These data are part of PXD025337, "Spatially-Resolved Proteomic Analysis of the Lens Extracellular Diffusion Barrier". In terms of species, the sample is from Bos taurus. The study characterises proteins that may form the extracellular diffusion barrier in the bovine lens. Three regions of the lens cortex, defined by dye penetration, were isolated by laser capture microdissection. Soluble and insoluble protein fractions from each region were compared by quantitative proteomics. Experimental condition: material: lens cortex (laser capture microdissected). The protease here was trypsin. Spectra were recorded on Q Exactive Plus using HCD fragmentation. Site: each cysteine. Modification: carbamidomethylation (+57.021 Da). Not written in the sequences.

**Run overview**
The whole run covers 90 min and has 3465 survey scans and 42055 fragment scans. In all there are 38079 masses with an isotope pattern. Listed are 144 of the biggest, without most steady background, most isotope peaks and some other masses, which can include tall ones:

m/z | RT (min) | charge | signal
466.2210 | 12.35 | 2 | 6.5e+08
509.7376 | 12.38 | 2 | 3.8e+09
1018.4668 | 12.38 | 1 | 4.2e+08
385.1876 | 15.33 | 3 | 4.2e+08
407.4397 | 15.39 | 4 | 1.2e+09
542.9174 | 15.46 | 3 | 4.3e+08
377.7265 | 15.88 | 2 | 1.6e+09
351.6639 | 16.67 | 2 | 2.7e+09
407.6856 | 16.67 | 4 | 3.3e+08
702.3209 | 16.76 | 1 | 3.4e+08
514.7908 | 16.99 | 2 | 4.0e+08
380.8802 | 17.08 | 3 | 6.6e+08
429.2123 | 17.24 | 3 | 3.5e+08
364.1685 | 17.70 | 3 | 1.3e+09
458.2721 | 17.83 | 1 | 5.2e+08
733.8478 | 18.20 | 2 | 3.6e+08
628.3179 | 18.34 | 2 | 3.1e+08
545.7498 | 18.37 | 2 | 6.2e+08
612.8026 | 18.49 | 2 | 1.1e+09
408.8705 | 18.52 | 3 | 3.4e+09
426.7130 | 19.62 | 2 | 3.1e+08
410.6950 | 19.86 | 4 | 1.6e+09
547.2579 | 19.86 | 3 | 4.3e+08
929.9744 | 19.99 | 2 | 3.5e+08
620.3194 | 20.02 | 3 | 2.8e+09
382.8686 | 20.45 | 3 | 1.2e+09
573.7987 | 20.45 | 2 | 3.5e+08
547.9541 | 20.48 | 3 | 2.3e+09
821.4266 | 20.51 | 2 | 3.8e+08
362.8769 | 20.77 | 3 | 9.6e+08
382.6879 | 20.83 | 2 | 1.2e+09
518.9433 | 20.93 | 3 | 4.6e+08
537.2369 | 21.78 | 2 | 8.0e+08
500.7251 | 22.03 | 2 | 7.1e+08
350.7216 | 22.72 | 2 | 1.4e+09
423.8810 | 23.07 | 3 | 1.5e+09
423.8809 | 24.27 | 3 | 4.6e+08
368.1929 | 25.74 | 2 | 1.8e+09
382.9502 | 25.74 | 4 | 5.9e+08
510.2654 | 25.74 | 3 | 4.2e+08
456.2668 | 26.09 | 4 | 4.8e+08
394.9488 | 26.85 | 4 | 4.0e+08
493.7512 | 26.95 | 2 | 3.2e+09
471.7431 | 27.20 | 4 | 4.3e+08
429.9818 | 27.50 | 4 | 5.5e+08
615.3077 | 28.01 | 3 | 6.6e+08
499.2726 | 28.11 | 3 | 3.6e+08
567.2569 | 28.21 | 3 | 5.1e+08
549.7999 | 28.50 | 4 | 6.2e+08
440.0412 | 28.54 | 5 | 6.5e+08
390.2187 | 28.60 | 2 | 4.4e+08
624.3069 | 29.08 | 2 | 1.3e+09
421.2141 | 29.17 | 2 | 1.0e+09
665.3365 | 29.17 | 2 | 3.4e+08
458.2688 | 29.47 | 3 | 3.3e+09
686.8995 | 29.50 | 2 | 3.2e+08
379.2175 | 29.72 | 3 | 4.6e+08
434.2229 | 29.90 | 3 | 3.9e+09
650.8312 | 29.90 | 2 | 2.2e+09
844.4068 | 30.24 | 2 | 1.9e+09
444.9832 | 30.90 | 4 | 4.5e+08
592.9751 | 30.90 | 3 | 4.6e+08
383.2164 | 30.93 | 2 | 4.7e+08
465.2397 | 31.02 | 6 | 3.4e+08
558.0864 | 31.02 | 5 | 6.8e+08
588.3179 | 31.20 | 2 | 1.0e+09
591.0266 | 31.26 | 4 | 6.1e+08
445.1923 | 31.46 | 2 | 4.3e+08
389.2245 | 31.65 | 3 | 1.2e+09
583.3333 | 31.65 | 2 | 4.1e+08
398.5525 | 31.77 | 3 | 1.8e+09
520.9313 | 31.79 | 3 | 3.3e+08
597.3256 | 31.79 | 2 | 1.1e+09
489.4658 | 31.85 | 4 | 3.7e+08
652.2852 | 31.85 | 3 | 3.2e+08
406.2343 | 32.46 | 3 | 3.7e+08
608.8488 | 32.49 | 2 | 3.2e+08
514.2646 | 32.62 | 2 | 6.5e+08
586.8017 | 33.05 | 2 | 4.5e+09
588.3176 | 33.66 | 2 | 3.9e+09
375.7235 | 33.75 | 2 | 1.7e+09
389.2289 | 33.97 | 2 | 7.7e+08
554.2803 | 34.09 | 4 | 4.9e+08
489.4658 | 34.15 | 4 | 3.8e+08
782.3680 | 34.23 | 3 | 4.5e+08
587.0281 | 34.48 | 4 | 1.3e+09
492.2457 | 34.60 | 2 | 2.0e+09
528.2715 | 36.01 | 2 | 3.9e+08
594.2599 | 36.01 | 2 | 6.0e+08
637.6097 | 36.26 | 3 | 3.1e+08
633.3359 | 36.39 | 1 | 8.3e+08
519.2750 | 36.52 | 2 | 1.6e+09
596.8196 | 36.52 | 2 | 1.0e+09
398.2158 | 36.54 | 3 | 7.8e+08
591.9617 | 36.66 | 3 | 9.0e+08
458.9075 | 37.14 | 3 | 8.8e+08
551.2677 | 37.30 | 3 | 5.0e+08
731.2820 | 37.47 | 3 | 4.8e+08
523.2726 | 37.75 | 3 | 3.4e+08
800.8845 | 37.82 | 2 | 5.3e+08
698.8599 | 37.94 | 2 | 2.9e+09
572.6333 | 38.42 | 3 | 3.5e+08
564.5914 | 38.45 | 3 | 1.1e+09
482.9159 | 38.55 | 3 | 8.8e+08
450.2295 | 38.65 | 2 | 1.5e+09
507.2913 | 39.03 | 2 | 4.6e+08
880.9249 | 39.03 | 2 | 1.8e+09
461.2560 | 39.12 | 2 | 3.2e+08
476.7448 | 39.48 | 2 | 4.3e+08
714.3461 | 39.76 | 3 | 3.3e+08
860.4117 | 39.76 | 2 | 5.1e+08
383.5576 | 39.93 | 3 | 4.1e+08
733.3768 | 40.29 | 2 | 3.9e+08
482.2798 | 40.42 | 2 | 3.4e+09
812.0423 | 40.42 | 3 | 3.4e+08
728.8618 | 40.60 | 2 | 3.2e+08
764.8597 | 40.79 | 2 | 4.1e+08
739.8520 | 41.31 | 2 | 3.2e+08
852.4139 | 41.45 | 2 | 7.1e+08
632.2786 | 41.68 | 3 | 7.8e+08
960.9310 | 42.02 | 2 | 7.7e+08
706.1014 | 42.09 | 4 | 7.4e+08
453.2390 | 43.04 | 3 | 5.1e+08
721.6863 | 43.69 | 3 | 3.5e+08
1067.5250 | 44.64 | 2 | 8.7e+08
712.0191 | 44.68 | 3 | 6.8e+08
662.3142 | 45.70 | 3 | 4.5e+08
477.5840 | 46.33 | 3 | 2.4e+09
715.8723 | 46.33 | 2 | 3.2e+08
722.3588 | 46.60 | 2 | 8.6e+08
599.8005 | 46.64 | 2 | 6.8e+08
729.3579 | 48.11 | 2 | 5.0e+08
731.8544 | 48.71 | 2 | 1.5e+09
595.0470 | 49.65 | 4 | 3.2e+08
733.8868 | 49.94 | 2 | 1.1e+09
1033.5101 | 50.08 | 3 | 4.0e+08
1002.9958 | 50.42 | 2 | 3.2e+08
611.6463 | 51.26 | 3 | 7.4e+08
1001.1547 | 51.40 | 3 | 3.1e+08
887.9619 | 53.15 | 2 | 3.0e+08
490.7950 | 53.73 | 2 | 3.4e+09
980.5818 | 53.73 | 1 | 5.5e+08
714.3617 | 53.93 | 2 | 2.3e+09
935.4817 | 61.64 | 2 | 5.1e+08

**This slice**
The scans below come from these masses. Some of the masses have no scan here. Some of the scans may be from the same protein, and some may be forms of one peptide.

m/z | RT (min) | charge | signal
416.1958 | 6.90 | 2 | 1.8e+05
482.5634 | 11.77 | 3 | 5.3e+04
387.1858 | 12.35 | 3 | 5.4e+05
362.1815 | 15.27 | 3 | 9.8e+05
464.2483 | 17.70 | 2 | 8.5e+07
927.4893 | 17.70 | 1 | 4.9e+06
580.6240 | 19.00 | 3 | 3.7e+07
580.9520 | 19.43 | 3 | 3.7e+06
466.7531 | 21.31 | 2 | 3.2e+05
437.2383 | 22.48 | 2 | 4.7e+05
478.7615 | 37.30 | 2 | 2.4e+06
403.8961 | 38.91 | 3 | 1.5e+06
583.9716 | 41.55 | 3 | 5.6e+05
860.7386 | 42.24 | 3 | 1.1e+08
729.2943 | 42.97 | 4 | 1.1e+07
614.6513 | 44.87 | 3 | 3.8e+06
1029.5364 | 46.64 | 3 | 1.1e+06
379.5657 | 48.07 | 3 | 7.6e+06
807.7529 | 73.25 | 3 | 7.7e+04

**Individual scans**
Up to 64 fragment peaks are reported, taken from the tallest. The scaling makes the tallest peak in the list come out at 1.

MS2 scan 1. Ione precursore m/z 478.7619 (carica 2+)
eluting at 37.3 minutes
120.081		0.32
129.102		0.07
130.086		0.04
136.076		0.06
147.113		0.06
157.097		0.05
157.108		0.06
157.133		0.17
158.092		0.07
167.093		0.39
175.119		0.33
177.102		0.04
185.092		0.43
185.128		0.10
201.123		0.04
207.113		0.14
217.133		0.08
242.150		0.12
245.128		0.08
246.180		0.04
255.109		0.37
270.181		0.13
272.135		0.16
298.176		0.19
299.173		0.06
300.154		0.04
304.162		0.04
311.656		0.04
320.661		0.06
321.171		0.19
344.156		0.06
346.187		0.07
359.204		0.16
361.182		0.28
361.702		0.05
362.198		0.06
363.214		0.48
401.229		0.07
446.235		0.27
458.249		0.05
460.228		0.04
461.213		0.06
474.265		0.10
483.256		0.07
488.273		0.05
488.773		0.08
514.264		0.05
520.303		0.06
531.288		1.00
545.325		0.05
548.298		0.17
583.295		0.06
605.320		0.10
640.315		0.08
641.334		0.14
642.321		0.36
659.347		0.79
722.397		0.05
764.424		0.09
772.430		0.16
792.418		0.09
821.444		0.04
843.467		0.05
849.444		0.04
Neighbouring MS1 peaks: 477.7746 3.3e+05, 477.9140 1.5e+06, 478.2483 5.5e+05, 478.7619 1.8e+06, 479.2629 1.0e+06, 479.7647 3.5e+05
Plausible peptides:
#1 LSPQATPSR [99%]
Protein: MORC family CW-type zinc finger 2 (MORC2, A0AAA9TRT3)
Identified fragments: [(157.11, "y1-18"), (158.09, "y1-17"), (175.12, "y1"), (201.12, "b2"), (245.13, "y2-17"), (270.18, "a3"), (298.18, "b3"), (321.17, "y6-18(2+)"), (359.20, "y3"), (514.26, "y5-17"), (531.29, "y5"), (641.33, "y6-18"), (642.32, "y6-17"), (659.35, "y6")]

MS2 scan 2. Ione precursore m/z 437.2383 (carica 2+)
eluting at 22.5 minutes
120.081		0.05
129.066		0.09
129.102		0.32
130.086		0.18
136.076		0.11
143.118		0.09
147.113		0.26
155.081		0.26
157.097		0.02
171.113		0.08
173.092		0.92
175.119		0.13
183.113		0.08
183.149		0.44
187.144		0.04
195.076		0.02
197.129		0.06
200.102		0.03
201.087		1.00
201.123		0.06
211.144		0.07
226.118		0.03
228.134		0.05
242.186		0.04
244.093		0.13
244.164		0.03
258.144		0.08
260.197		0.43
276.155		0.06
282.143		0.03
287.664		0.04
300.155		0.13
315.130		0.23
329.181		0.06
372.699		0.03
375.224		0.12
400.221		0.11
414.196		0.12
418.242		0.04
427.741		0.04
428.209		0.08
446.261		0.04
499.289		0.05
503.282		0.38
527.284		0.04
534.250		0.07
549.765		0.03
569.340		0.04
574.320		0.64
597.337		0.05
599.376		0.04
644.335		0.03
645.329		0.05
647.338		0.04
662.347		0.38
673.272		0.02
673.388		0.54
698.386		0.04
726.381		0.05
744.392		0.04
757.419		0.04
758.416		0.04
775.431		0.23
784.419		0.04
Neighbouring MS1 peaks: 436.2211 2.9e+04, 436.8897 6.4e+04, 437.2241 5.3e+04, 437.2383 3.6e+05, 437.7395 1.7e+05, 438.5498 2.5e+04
Plausible peptides:
#1 AEVAGADIK [99%]
Protein: Periaxin (PRX, E1BM58)
Identified fragments: [(129.07, "int AG"), (129.10, "y1-18"), (130.09, "y1-17"), (143.12, "int VA-28"), (147.11, "y1"), (171.11, "int VA"), (173.09, "a2"), (200.10, "int AGA"), (201.09, "b2"), (228.13, "int VAG"), (242.19, "y2-18"), (244.09, "int GAD"), (260.20, "y2"), (282.14, "b3-18"), (287.66, "y6(2+)"), (300.16, "b3"), (315.13, "int AGAD"), (375.22, "y3"), (446.26, "y4"), (503.28, "y5"), (574.32, "y6"), (673.39, "y7"), (784.42, "y8-18")]

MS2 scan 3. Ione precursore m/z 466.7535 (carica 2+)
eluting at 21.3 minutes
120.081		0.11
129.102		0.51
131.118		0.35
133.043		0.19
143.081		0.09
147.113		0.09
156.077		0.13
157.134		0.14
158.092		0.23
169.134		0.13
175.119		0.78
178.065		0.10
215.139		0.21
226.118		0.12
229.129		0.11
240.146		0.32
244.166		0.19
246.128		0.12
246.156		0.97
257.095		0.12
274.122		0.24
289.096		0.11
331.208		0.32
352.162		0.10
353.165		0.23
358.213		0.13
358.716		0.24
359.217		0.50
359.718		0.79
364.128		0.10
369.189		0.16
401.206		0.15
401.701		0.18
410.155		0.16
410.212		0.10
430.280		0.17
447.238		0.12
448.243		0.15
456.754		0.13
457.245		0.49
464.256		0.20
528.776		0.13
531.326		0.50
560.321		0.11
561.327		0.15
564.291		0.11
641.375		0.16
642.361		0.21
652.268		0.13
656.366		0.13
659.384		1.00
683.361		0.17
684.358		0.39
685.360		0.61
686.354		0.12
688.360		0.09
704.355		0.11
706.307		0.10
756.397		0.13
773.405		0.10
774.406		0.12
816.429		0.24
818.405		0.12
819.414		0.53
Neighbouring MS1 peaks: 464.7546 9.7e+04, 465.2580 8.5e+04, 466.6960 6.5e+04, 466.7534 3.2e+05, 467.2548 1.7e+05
Plausible peptides:
#1 ICQTVGVR [99%]
Protein: Tubulin-specific chaperone D (TBCD, Q28205)
Identified fragments: [(133.04, "imm. C(cam)"), (158.09, "y1-17"), (175.12, "y1"), (246.13, "a2"), (274.12, "b2"), (331.21, "y3"), (401.21, "y7-18(2+)"), (401.70, "y7-17(2+)"), (410.21, "y7(2+)"), (430.28, "y4"), (531.33, "y5"), (641.38, "y6-18"), (642.36, "y6-17"), (659.38, "y6"), (819.41, "y7")]

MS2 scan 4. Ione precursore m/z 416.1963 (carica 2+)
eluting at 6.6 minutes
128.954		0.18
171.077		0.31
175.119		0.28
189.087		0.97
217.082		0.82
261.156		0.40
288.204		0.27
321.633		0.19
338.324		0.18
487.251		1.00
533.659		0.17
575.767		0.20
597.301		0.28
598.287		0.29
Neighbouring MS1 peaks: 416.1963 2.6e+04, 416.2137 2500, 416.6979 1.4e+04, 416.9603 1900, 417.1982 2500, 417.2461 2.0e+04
Plausible peptides:
#1 SEQPENK [95%]
Protein: Heat shock protein beta-1 (HSPB1, Q3T149)
Identified fragments: [(189.09, "a2"), (217.08, "b2"), (261.16, "y2"), (487.25, "y4"), (597.30, "y5-18"), (598.29, "y5-17")]

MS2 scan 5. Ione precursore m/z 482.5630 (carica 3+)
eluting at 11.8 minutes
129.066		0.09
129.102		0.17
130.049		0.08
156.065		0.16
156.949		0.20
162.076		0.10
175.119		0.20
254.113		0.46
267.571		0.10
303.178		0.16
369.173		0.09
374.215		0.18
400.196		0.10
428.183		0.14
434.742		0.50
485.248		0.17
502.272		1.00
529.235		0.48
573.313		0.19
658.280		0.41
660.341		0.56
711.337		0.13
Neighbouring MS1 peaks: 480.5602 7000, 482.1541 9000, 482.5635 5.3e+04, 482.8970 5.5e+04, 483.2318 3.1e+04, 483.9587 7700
Plausible peptides:
#1 DRQEEQSAQAQR [99%]
Protein: Calcium-binding and coiled-coil domain-containing protein 1 (CALCOCO1, Q2KJ21)
Identified fragments: [(175.12, "y1"), (303.18, "y2"), (374.22, "y3"), (400.20, "b3"), (428.18, "b7-18(2+)"), (485.25, "y4-17"), (502.27, "y4"), (529.24, "b4"), (573.31, "y5"), (658.28, "b5"), (660.34, "y6")]

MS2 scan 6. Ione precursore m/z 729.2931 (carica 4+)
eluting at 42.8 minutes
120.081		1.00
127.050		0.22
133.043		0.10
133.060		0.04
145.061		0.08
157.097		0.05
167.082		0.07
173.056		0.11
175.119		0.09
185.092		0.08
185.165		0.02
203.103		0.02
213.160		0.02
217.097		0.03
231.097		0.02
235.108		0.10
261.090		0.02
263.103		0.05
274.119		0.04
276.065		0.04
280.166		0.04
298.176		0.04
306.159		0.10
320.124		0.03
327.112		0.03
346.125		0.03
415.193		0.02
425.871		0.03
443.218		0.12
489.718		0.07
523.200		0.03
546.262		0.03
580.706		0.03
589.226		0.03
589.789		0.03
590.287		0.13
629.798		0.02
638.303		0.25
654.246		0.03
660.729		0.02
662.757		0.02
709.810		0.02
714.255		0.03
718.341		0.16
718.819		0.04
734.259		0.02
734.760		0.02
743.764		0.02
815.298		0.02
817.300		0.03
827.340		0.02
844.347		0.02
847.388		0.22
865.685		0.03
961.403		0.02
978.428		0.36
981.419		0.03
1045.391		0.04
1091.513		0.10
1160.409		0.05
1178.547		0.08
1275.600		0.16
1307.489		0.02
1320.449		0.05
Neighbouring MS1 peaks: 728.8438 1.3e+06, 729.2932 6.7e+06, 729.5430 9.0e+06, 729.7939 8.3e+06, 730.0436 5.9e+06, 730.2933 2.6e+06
Plausible peptides: unidentified

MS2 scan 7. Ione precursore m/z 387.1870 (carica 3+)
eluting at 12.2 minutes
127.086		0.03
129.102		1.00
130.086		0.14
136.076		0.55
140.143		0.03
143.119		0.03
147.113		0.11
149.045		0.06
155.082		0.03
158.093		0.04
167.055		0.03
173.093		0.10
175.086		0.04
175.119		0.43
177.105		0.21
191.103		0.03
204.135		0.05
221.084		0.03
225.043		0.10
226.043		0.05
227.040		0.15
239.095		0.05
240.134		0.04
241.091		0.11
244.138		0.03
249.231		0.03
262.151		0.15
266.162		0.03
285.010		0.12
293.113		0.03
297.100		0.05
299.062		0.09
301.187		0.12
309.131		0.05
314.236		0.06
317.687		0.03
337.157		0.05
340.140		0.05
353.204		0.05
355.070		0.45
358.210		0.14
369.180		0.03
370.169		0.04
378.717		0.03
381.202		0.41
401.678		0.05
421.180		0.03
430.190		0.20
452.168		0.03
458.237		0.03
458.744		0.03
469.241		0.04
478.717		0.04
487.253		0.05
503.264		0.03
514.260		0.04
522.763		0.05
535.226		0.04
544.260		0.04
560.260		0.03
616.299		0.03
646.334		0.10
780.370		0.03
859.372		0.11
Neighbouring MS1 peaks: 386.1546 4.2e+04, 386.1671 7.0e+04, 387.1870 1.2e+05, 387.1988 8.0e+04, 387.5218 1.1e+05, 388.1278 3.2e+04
Plausible peptides:
#1 RSHYEEGPGK [99%]
Protein: Cytochrome c oxidase subunit 7C, mitochondrial (COX7C, P00430)
Identified fragments: [(129.10, "y1-18"), (130.09, "y1-17"), (136.08, "imm. Y"), (147.11, "y1"), (191.10, "b3(2+)"), (204.14, "y2"), (244.14, "b2"), (301.19, "y3"), (337.16, "b5(2+)"), (353.20, "a3"), (358.21, "y4"), (381.20, "b3"), (401.68, "b6(2+)"), (421.18, "b7-18(2+)"), (430.19, "b7(2+)"), (469.24, "y5-18"), (478.72, "b8(2+)"), (487.25, "y5"), (544.26, "b4"), (616.30, "y6"), (859.37, "b7")]

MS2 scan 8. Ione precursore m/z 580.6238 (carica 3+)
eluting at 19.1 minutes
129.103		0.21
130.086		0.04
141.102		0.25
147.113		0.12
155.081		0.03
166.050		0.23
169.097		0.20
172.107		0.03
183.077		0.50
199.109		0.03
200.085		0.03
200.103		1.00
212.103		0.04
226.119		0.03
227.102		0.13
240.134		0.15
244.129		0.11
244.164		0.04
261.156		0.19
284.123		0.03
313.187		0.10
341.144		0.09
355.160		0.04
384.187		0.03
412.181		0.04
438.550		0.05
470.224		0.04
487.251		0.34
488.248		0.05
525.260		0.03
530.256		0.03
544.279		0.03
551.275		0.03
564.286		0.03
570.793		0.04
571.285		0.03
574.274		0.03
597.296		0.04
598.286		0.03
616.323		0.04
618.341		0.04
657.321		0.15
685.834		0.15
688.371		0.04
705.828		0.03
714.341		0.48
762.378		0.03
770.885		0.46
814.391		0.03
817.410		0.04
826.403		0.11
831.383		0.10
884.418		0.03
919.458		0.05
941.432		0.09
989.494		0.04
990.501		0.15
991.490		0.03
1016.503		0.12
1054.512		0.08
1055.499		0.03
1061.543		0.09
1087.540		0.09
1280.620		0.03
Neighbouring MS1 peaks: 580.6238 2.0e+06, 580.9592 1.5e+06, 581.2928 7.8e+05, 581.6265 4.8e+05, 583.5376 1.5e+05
Plausible peptides:
#1 AQLGGPEAGKSEQPENK [99%]
Protein: Heat shock protein beta-1 (HSPB1, Q3T149)
Identified fragments: [(129.10, "y1-18"), (130.09, "y1-17"), (147.11, "y1"), (155.08, "int GP"), (172.11, "a2"), (183.08, "b2-17"), (199.11, "int PE-28"), (200.10, "b2"), (212.10, "int GGP"), (226.12, "int QP"), (227.10, "int PE"), (244.13, "y4(2+)"), (261.16, "y2"), (284.12, "int GPE"), (313.19, "b3"), (341.14, "int PEN"), (355.16, "int EQP"), (470.22, "y4-17"), (487.25, "y4"), (544.28, "y10(2+)"), (597.30, "y5-18"), (598.29, "y5-17"), (657.32, "y12(2+)"), (685.83, "y13(2+)"), (705.83, "y14-17(2+)"), (714.34, "y14(2+)"), (762.38, "y15-17(2+)"), (770.89, "y15(2+)"), (826.40, "y16-17(2+)"), (831.38, "y7"), (1016.50, "y9"), (1087.54, "y10")]

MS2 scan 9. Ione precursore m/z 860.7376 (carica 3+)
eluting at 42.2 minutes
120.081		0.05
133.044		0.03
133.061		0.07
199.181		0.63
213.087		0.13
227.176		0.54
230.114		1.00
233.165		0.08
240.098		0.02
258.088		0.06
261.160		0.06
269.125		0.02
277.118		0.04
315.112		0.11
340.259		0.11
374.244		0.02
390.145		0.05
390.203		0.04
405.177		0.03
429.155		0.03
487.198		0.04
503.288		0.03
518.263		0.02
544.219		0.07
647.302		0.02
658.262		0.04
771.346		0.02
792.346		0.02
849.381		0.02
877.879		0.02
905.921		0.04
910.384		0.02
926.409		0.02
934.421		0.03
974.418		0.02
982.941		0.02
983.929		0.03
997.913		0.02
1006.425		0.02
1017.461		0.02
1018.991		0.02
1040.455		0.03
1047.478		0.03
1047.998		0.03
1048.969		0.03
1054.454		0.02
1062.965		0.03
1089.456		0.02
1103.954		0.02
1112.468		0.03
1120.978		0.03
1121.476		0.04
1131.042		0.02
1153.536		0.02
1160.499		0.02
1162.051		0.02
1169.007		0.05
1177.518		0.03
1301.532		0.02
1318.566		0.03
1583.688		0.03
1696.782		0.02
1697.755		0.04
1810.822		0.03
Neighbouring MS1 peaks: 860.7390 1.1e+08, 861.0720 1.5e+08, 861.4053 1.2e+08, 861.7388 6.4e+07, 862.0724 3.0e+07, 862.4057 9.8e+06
Plausible peptides: no reliable match

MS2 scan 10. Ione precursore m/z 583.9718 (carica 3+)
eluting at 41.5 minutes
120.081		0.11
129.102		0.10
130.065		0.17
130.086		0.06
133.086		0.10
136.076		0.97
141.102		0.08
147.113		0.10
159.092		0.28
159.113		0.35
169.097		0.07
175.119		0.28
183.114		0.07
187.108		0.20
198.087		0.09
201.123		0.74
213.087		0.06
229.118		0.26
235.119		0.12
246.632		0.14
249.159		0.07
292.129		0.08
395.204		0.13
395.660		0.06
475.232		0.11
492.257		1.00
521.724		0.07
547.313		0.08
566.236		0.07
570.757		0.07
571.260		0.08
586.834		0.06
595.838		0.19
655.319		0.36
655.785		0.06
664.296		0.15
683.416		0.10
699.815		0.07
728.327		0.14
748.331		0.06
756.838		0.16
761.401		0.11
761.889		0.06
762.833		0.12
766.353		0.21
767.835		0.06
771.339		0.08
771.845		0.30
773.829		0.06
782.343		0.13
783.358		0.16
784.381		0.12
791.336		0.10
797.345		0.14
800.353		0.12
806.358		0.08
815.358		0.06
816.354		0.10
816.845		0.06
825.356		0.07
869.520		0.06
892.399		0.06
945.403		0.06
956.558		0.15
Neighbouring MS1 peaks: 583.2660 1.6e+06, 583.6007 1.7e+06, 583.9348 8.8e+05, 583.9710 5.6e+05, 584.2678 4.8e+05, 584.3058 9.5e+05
Plausible peptides:
#1 DLAMEPHSSVGPLQLR [90%]
Protein: Proteasome subunit beta type-1 (PSMB1, Q2TBX6)
Identified fragments: [(175.12, "y1"), (201.12, "a2"), (229.12, "b2"), (547.31, "y10(2+)"), (586.83, "y11-18(2+)"), (595.84, "y11(2+)"), (683.42, "y6"), (761.40, "y14(2+)"), (869.52, "y8"), (956.56, "y9")]

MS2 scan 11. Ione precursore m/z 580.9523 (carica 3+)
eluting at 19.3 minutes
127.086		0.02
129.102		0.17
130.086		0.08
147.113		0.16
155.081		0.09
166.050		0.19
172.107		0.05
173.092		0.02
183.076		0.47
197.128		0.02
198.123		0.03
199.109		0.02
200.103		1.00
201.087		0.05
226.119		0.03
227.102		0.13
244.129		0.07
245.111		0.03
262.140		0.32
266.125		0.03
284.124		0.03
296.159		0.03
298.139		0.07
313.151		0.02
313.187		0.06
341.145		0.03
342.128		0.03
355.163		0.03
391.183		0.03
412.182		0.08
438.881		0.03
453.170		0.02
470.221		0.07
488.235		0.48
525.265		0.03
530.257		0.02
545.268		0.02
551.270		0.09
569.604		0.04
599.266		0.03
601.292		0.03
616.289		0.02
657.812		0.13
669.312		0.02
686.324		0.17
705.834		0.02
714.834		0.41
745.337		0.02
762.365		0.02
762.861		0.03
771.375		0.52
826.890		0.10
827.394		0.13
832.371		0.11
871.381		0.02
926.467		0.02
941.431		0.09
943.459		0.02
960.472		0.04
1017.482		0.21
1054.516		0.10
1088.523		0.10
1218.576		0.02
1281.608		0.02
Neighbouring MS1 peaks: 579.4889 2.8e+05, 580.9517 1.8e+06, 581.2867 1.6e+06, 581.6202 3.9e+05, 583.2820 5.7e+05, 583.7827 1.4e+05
Against scan 8, the neutral mass is about 0.99 Da heavier. Recurring here: that scan's b2, b3 and y1. Shifted by that mass: scan 8's y2 to 262.14, y4 to 488.24, y7 to 832.37, y9 to 1017.48, y10 to 1088.52.
Plausible peptides:
#1 AQLGGPEAGKSEQPEN(+0.98)K [99%]
Protein: Heat shock protein beta-1 (HSPB1, Q3T149)
Identified fragments: [(127.09, "int GP-28"), (129.10, "y1-18"), (130.09, "y1-17"), (147.11, "y1"), (155.08, "int GP"), (172.11, "a2"), (173.09, "int EA-28"), (183.08, "b2-17"), (198.12, "int QP-28"), (199.11, "int PE-28"), (200.10, "b2"), (201.09, "int EA"), (226.12, "int QP"), (227.10, "int PE"), (244.13, "y2-18"), (245.11, "y2-17"), (262.14, "y2"), (284.12, "int GPE"), (296.16, "b3-17"), (298.14, "int PEA"), (313.19, "b3"), (341.15, "int GGPE"), (342.13, "int PEN(+0.98)"), (355.16, "int EQP"), (391.18, "y3"), (470.22, "y4-18"), (488.24, "y4"), (599.27, "y5-17"), (616.29, "y5"), (657.81, "y12(2+)"), (686.32, "y13(2+)"), (705.83, "y14-18(2+)"), (714.83, "y14(2+)"), (745.34, "y6"), (762.37, "y15-18(2+)"), (762.86, "y15-17(2+)"), (771.38, "y15(2+)"), (826.89, "y16-17(2+)"), (827.39, "y16-17(2+) 13C"), (832.37, "y7"), (960.47, "y8"), (1017.48, "y9"), (1088.52, "y10")]

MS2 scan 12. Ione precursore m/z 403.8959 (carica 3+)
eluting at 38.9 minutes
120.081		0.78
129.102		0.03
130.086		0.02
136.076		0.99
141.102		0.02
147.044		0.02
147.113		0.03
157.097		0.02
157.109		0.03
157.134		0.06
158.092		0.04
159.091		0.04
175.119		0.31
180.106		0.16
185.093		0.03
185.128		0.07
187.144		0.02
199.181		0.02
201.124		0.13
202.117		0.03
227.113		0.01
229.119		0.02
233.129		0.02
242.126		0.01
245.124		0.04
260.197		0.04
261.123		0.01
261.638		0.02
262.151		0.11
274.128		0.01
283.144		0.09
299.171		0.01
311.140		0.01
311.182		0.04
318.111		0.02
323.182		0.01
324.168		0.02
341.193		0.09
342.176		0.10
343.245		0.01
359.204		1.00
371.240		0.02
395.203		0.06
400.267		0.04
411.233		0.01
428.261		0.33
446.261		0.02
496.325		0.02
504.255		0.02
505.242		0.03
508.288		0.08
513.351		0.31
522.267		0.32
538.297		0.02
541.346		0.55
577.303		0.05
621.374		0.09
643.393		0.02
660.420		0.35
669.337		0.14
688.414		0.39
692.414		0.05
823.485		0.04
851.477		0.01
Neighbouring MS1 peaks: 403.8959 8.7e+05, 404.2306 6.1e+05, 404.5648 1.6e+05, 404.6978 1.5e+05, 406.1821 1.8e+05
Plausible peptides:
#1 RTLGLFYPSR [75%]
#2 anything else [25%]
Identified fragments: [(120.08, "imm. F"), (136.08, "imm. Y"), (157.10, "int PS-28"), (157.11, "y1-18"), (158.09, "y1-17"), (175.12, "y1"), (180.11, "y3(2+)"), (185.09, "int PS"), (233.13, "int YP-28"), (245.12, "y2-17"), (261.12, "int YP"), (261.64, "y4(2+)"), (262.15, "y2"), (283.14, "int FY-28"), (311.14, "int FY"), (341.19, "y3-18"), (342.18, "y3-17"), (343.25, "a3"), (359.20, "y3"), (371.24, "b3"), (400.27, "a4"), (411.23, "b4-17"), (428.26, "b4"), (504.26, "y4-18"), (505.24, "y4-17"), (513.35, "a5"), (522.27, "y4"), (541.35, "b5"), (660.42, "a6"), (669.34, "y5"), (688.41, "b6"), (823.49, "a7"), (851.48, "b7")]

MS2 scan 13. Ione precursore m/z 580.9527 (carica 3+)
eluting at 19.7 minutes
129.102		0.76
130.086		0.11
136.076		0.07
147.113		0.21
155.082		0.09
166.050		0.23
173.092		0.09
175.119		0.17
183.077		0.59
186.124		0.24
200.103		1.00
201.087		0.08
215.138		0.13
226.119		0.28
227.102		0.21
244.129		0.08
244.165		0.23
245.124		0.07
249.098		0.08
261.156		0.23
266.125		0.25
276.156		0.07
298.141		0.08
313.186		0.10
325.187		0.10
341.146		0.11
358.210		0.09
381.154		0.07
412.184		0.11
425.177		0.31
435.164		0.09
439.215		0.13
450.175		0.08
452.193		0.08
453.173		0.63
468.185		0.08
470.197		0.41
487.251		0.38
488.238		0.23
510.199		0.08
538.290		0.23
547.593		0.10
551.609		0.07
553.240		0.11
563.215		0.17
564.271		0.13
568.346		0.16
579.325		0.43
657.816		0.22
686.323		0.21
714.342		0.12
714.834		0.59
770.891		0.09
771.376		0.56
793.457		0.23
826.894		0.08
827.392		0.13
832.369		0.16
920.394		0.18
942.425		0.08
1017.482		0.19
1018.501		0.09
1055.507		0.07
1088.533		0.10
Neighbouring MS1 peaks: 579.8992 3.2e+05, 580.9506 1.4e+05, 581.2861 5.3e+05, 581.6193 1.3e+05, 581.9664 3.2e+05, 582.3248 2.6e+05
The same precursor as scan 11 and at about the same time. A modification may sit on another residue here, which would move the fragments between the two sites. Recurring here: that scan's b3, y1, y7, y9, y12(2+), y13(2+), y14(2+) and y15(2+).
Plausible peptides:
#1 AQLGGPEAGKSEQ(+0.98)PENK [95%]
Protein: Heat shock protein beta-1 (HSPB1, Q3T149)
Identified fragments: [(129.10, "y1-18"), (130.09, "y1-17"), (147.11, "y1"), (183.08, "b2-17"), (200.10, "b2"), (244.13, "y4(2+)"), (261.16, "y2"), (298.14, "int PEA"), (313.19, "b3"), (325.19, "int LGGP"), (341.15, "int PEN"), (487.25, "y4"), (657.82, "y12(2+)"), (686.32, "y13(2+)"), (714.83, "y14(2+)"), (771.38, "y15(2+)"), (826.89, "y16-17(2+)"), (827.39, "y16-17(2+) 13C"), (832.37, "y7"), (1017.48, "y9")]

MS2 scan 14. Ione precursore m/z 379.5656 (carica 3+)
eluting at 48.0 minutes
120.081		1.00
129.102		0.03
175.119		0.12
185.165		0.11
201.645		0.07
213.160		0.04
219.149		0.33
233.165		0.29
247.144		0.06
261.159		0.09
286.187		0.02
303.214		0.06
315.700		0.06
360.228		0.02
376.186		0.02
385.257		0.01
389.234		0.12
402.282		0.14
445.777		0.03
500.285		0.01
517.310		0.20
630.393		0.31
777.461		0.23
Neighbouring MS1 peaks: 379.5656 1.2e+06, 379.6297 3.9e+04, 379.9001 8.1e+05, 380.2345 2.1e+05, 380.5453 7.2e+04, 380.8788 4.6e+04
Plausible peptides: no peptide assigned

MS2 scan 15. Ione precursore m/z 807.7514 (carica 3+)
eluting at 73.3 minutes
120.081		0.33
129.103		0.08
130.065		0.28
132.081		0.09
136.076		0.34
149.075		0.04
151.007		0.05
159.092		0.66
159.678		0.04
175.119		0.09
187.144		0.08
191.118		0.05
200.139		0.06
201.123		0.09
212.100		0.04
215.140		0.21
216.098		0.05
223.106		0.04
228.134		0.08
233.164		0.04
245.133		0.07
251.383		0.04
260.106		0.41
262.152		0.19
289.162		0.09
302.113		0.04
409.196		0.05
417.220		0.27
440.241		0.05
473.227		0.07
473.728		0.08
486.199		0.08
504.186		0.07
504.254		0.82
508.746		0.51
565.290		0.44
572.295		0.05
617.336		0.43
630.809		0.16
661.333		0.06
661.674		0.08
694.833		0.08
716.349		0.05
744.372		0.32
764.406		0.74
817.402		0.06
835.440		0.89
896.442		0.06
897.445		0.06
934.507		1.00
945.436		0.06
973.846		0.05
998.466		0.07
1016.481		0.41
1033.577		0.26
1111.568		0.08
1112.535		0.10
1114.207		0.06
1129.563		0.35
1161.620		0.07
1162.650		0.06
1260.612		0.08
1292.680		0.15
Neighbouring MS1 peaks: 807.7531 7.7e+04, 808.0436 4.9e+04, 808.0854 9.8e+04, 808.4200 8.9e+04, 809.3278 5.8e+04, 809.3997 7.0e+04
Plausible peptides:
#1 LSLNCTQQALMQVVAFLSQNR [99%]
Protein: NIF3-like protein 1 (NIF3L1, Q05B89)
Identified fragments: [(120.08, "imm. F"), (175.12, "y1"), (200.14, "int LN-28"), (201.12, "b2"), (216.10, "int SQ"), (228.13, "int LN"), (245.13, "int LM"), (260.11, "int MQ"), (289.16, "y2"), (417.22, "y3"), (504.19, "int NCTQ"), (504.25, "y4"), (617.34, "y5"), (764.41, "y6"), (835.44, "y7"), (934.51, "y8"), (945.44, "b8"), (998.47, "b9-18"), (1016.48, "b9"), (1033.58, "y9"), (1111.57, "b10-18"), (1112.54, "b10-17"), (1129.56, "b10"), (1260.61, "b11"), (1292.68, "y11")]

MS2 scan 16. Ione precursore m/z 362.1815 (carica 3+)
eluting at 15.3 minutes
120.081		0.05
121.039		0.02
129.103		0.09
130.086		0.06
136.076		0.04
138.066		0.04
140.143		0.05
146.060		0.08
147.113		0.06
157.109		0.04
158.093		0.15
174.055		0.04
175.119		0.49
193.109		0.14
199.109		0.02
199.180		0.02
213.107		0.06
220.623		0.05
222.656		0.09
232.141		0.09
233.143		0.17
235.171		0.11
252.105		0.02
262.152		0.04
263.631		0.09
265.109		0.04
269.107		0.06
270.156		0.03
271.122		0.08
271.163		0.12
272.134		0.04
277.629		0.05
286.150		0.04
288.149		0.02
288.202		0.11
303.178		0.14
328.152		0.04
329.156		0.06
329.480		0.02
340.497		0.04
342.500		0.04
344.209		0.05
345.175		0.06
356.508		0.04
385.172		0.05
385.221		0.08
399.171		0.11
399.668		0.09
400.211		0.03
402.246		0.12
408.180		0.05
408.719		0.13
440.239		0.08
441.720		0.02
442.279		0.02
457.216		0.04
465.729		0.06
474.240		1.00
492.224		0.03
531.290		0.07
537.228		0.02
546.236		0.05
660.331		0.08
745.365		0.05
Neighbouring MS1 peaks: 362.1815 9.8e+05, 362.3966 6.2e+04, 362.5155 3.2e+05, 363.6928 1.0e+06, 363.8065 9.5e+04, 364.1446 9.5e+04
Plausible peptides:
#1 HMREENLR [99%]
Protein: Coiled-coil domain containing 6 (CCDC6, F1N091)
Identified fragments: [(157.11, "y1-18"), (158.09, "y1-17"), (175.12, "y1"), (213.11, "b3(2+)"), (269.11, "b2"), (277.63, "b4(2+)"), (286.15, "int RE"), (288.15, "int MR"), (288.20, "y2"), (356.51, "precursor-17(3+)"), (385.22, "y3-17"), (399.17, "b6(2+)"), (400.21, "y6-17(2+)"), (402.25, "y3"), (408.18, "b3-17"), (408.72, "y6(2+)"), (465.73, "y7-17(2+)"), (474.24, "y7(2+)"), (531.29, "y4"), (537.23, "b4-17"), (546.24, "int MREE"), (660.33, "y5")]

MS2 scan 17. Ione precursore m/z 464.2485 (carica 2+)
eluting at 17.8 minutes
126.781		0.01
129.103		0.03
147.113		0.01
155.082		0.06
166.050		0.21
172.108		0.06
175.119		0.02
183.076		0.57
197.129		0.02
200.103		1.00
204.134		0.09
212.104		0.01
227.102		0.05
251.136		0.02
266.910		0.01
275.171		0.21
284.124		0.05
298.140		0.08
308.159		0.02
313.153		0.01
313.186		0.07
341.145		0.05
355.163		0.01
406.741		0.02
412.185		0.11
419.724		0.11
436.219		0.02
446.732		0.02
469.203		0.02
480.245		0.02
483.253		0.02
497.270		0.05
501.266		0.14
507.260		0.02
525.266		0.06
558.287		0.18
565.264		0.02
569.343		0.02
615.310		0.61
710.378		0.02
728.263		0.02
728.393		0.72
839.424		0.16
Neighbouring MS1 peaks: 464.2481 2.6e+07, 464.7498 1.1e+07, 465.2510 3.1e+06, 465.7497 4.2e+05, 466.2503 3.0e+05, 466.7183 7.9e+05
Relative to scan 8, the neutral mass is about 812.37 Da lighter. Shared peaks include scan 8's b2, b3 and y1. Moved by the same mass, divided by the ion's charge: that scan's y9 to 204.13 (y2 here), y10 to 275.17 (y3 here), y12(2+) to 251.14 (y5(2+) here), y14(2+) to 308.16 (y7(2+) here).
Plausible peptides:
#1 AQLGGPEAGK [99%]
Protein: Heat shock protein beta-1 (HSPB1, Q3T149)
Identified fragments: [(129.10, "y1-18"), (147.11, "y1"), (155.08, "int GP"), (172.11, "a2"), (183.08, "b2-17"), (200.10, "b2"), (204.13, "y2"), (212.10, "int GGP"), (227.10, "int PE"), (251.14, "y5(2+)"), (275.17, "y3"), (284.12, "int GPE"), (298.14, "int PEA"), (308.16, "y7(2+)"), (313.19, "b3"), (341.15, "int GGPE"), (355.16, "int GPEA"), (419.72, "y9-18(2+)"), (483.25, "y5-18"), (501.27, "y5"), (507.26, "b6-17"), (558.29, "y6"), (615.31, "y7"), (710.38, "y8-18"), (728.39, "y8"), (839.42, "y9-17")]

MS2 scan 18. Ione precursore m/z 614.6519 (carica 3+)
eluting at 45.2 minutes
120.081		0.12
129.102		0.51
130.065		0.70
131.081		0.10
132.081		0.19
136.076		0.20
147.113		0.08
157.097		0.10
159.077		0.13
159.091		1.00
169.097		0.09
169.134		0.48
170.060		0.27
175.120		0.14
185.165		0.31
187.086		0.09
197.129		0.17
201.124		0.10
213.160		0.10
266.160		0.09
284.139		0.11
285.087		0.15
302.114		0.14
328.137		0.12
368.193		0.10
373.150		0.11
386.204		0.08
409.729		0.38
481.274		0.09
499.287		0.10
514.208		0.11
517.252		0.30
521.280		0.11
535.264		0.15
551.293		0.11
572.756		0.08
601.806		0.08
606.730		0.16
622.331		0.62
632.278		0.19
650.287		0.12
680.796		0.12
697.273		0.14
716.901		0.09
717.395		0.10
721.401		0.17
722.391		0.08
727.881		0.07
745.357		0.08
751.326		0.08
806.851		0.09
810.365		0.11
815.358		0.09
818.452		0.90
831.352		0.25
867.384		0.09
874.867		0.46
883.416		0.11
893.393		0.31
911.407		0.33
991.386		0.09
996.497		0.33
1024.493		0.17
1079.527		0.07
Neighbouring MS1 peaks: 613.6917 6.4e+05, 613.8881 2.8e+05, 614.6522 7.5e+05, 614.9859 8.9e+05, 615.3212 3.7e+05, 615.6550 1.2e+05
Plausible peptides:
#1 SATQSAEITIPVTFQAR, carrying a sodium ion in place of a proton (+21.982 Da) at an undetermined site [90%]
Protein: Heat shock protein beta-1 (HSPB1, Q3T149)
Identified fragments: [(120.08, "imm. F"), (131.08, "a2"), (159.08, "b2"), (175.12, "y1"), (409.73, "y7(2+)"), (521.28, "y4"), (622.33, "y5"), (697.27, "b7"), (721.40, "y6"), (727.88, "y13(2+)"), (810.37, "b8"), (818.45, "y7"), (883.42, "a9"), (893.39, "b9-18"), (911.41, "b9"), (996.50, "a10"), (1024.49, "b10")]

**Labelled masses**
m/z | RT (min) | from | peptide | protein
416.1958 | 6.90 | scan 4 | SEQPENK | HSPB1
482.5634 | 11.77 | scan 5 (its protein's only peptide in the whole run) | DRQEEQSAQAQR | CALCOCO1 (rests on one peptide)
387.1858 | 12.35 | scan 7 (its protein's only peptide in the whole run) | RSHYEEGPGK | COX7C (rests on one peptide)
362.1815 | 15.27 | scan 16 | HMREENLR | CCDC6
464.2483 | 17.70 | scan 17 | AQLGGPEAGK | HSPB1
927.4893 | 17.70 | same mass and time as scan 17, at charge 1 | AQLGGPEAGK | HSPB1
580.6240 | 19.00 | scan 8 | AQLGGPEAGKSEQPENK | HSPB1
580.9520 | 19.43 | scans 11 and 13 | AQLGGPEAGKSEQPEN(+0.98)K | HSPB1
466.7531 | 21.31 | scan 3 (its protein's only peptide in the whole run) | ICQTVGVR | TBCD (rests on one peptide)
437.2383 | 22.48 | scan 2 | AEVAGADIK | PRX
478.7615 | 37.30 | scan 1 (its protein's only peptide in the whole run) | LSPQATPSR | MORC2 (rests on one peptide)
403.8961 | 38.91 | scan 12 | RTLGLFYPSR (uncertain) | -
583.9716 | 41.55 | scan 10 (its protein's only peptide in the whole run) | DLAMEPHSSVGPLQLR | PSMB1 (rests on one peptide)
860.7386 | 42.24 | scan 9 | unlabelled | -
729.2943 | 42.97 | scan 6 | unlabelled | -
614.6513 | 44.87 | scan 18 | SATQSAEITIPVTFQAR plus a sodium ion in place of a proton (+21.982 Da), site not determined | HSPB1
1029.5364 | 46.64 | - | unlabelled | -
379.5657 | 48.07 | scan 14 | unlabelled | -
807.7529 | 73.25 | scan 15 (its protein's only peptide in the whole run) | LSLNCTQQALMQVVAFLSQNR | NIF3L1 (rests on one peptide)

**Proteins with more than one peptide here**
- Scans 4, 8, 11, 13, 17 and 18: 4 peptides of Heat shock protein beta-1 (HSPB1, Q3T149). These scans cover residues 168-201 of its 201 residues.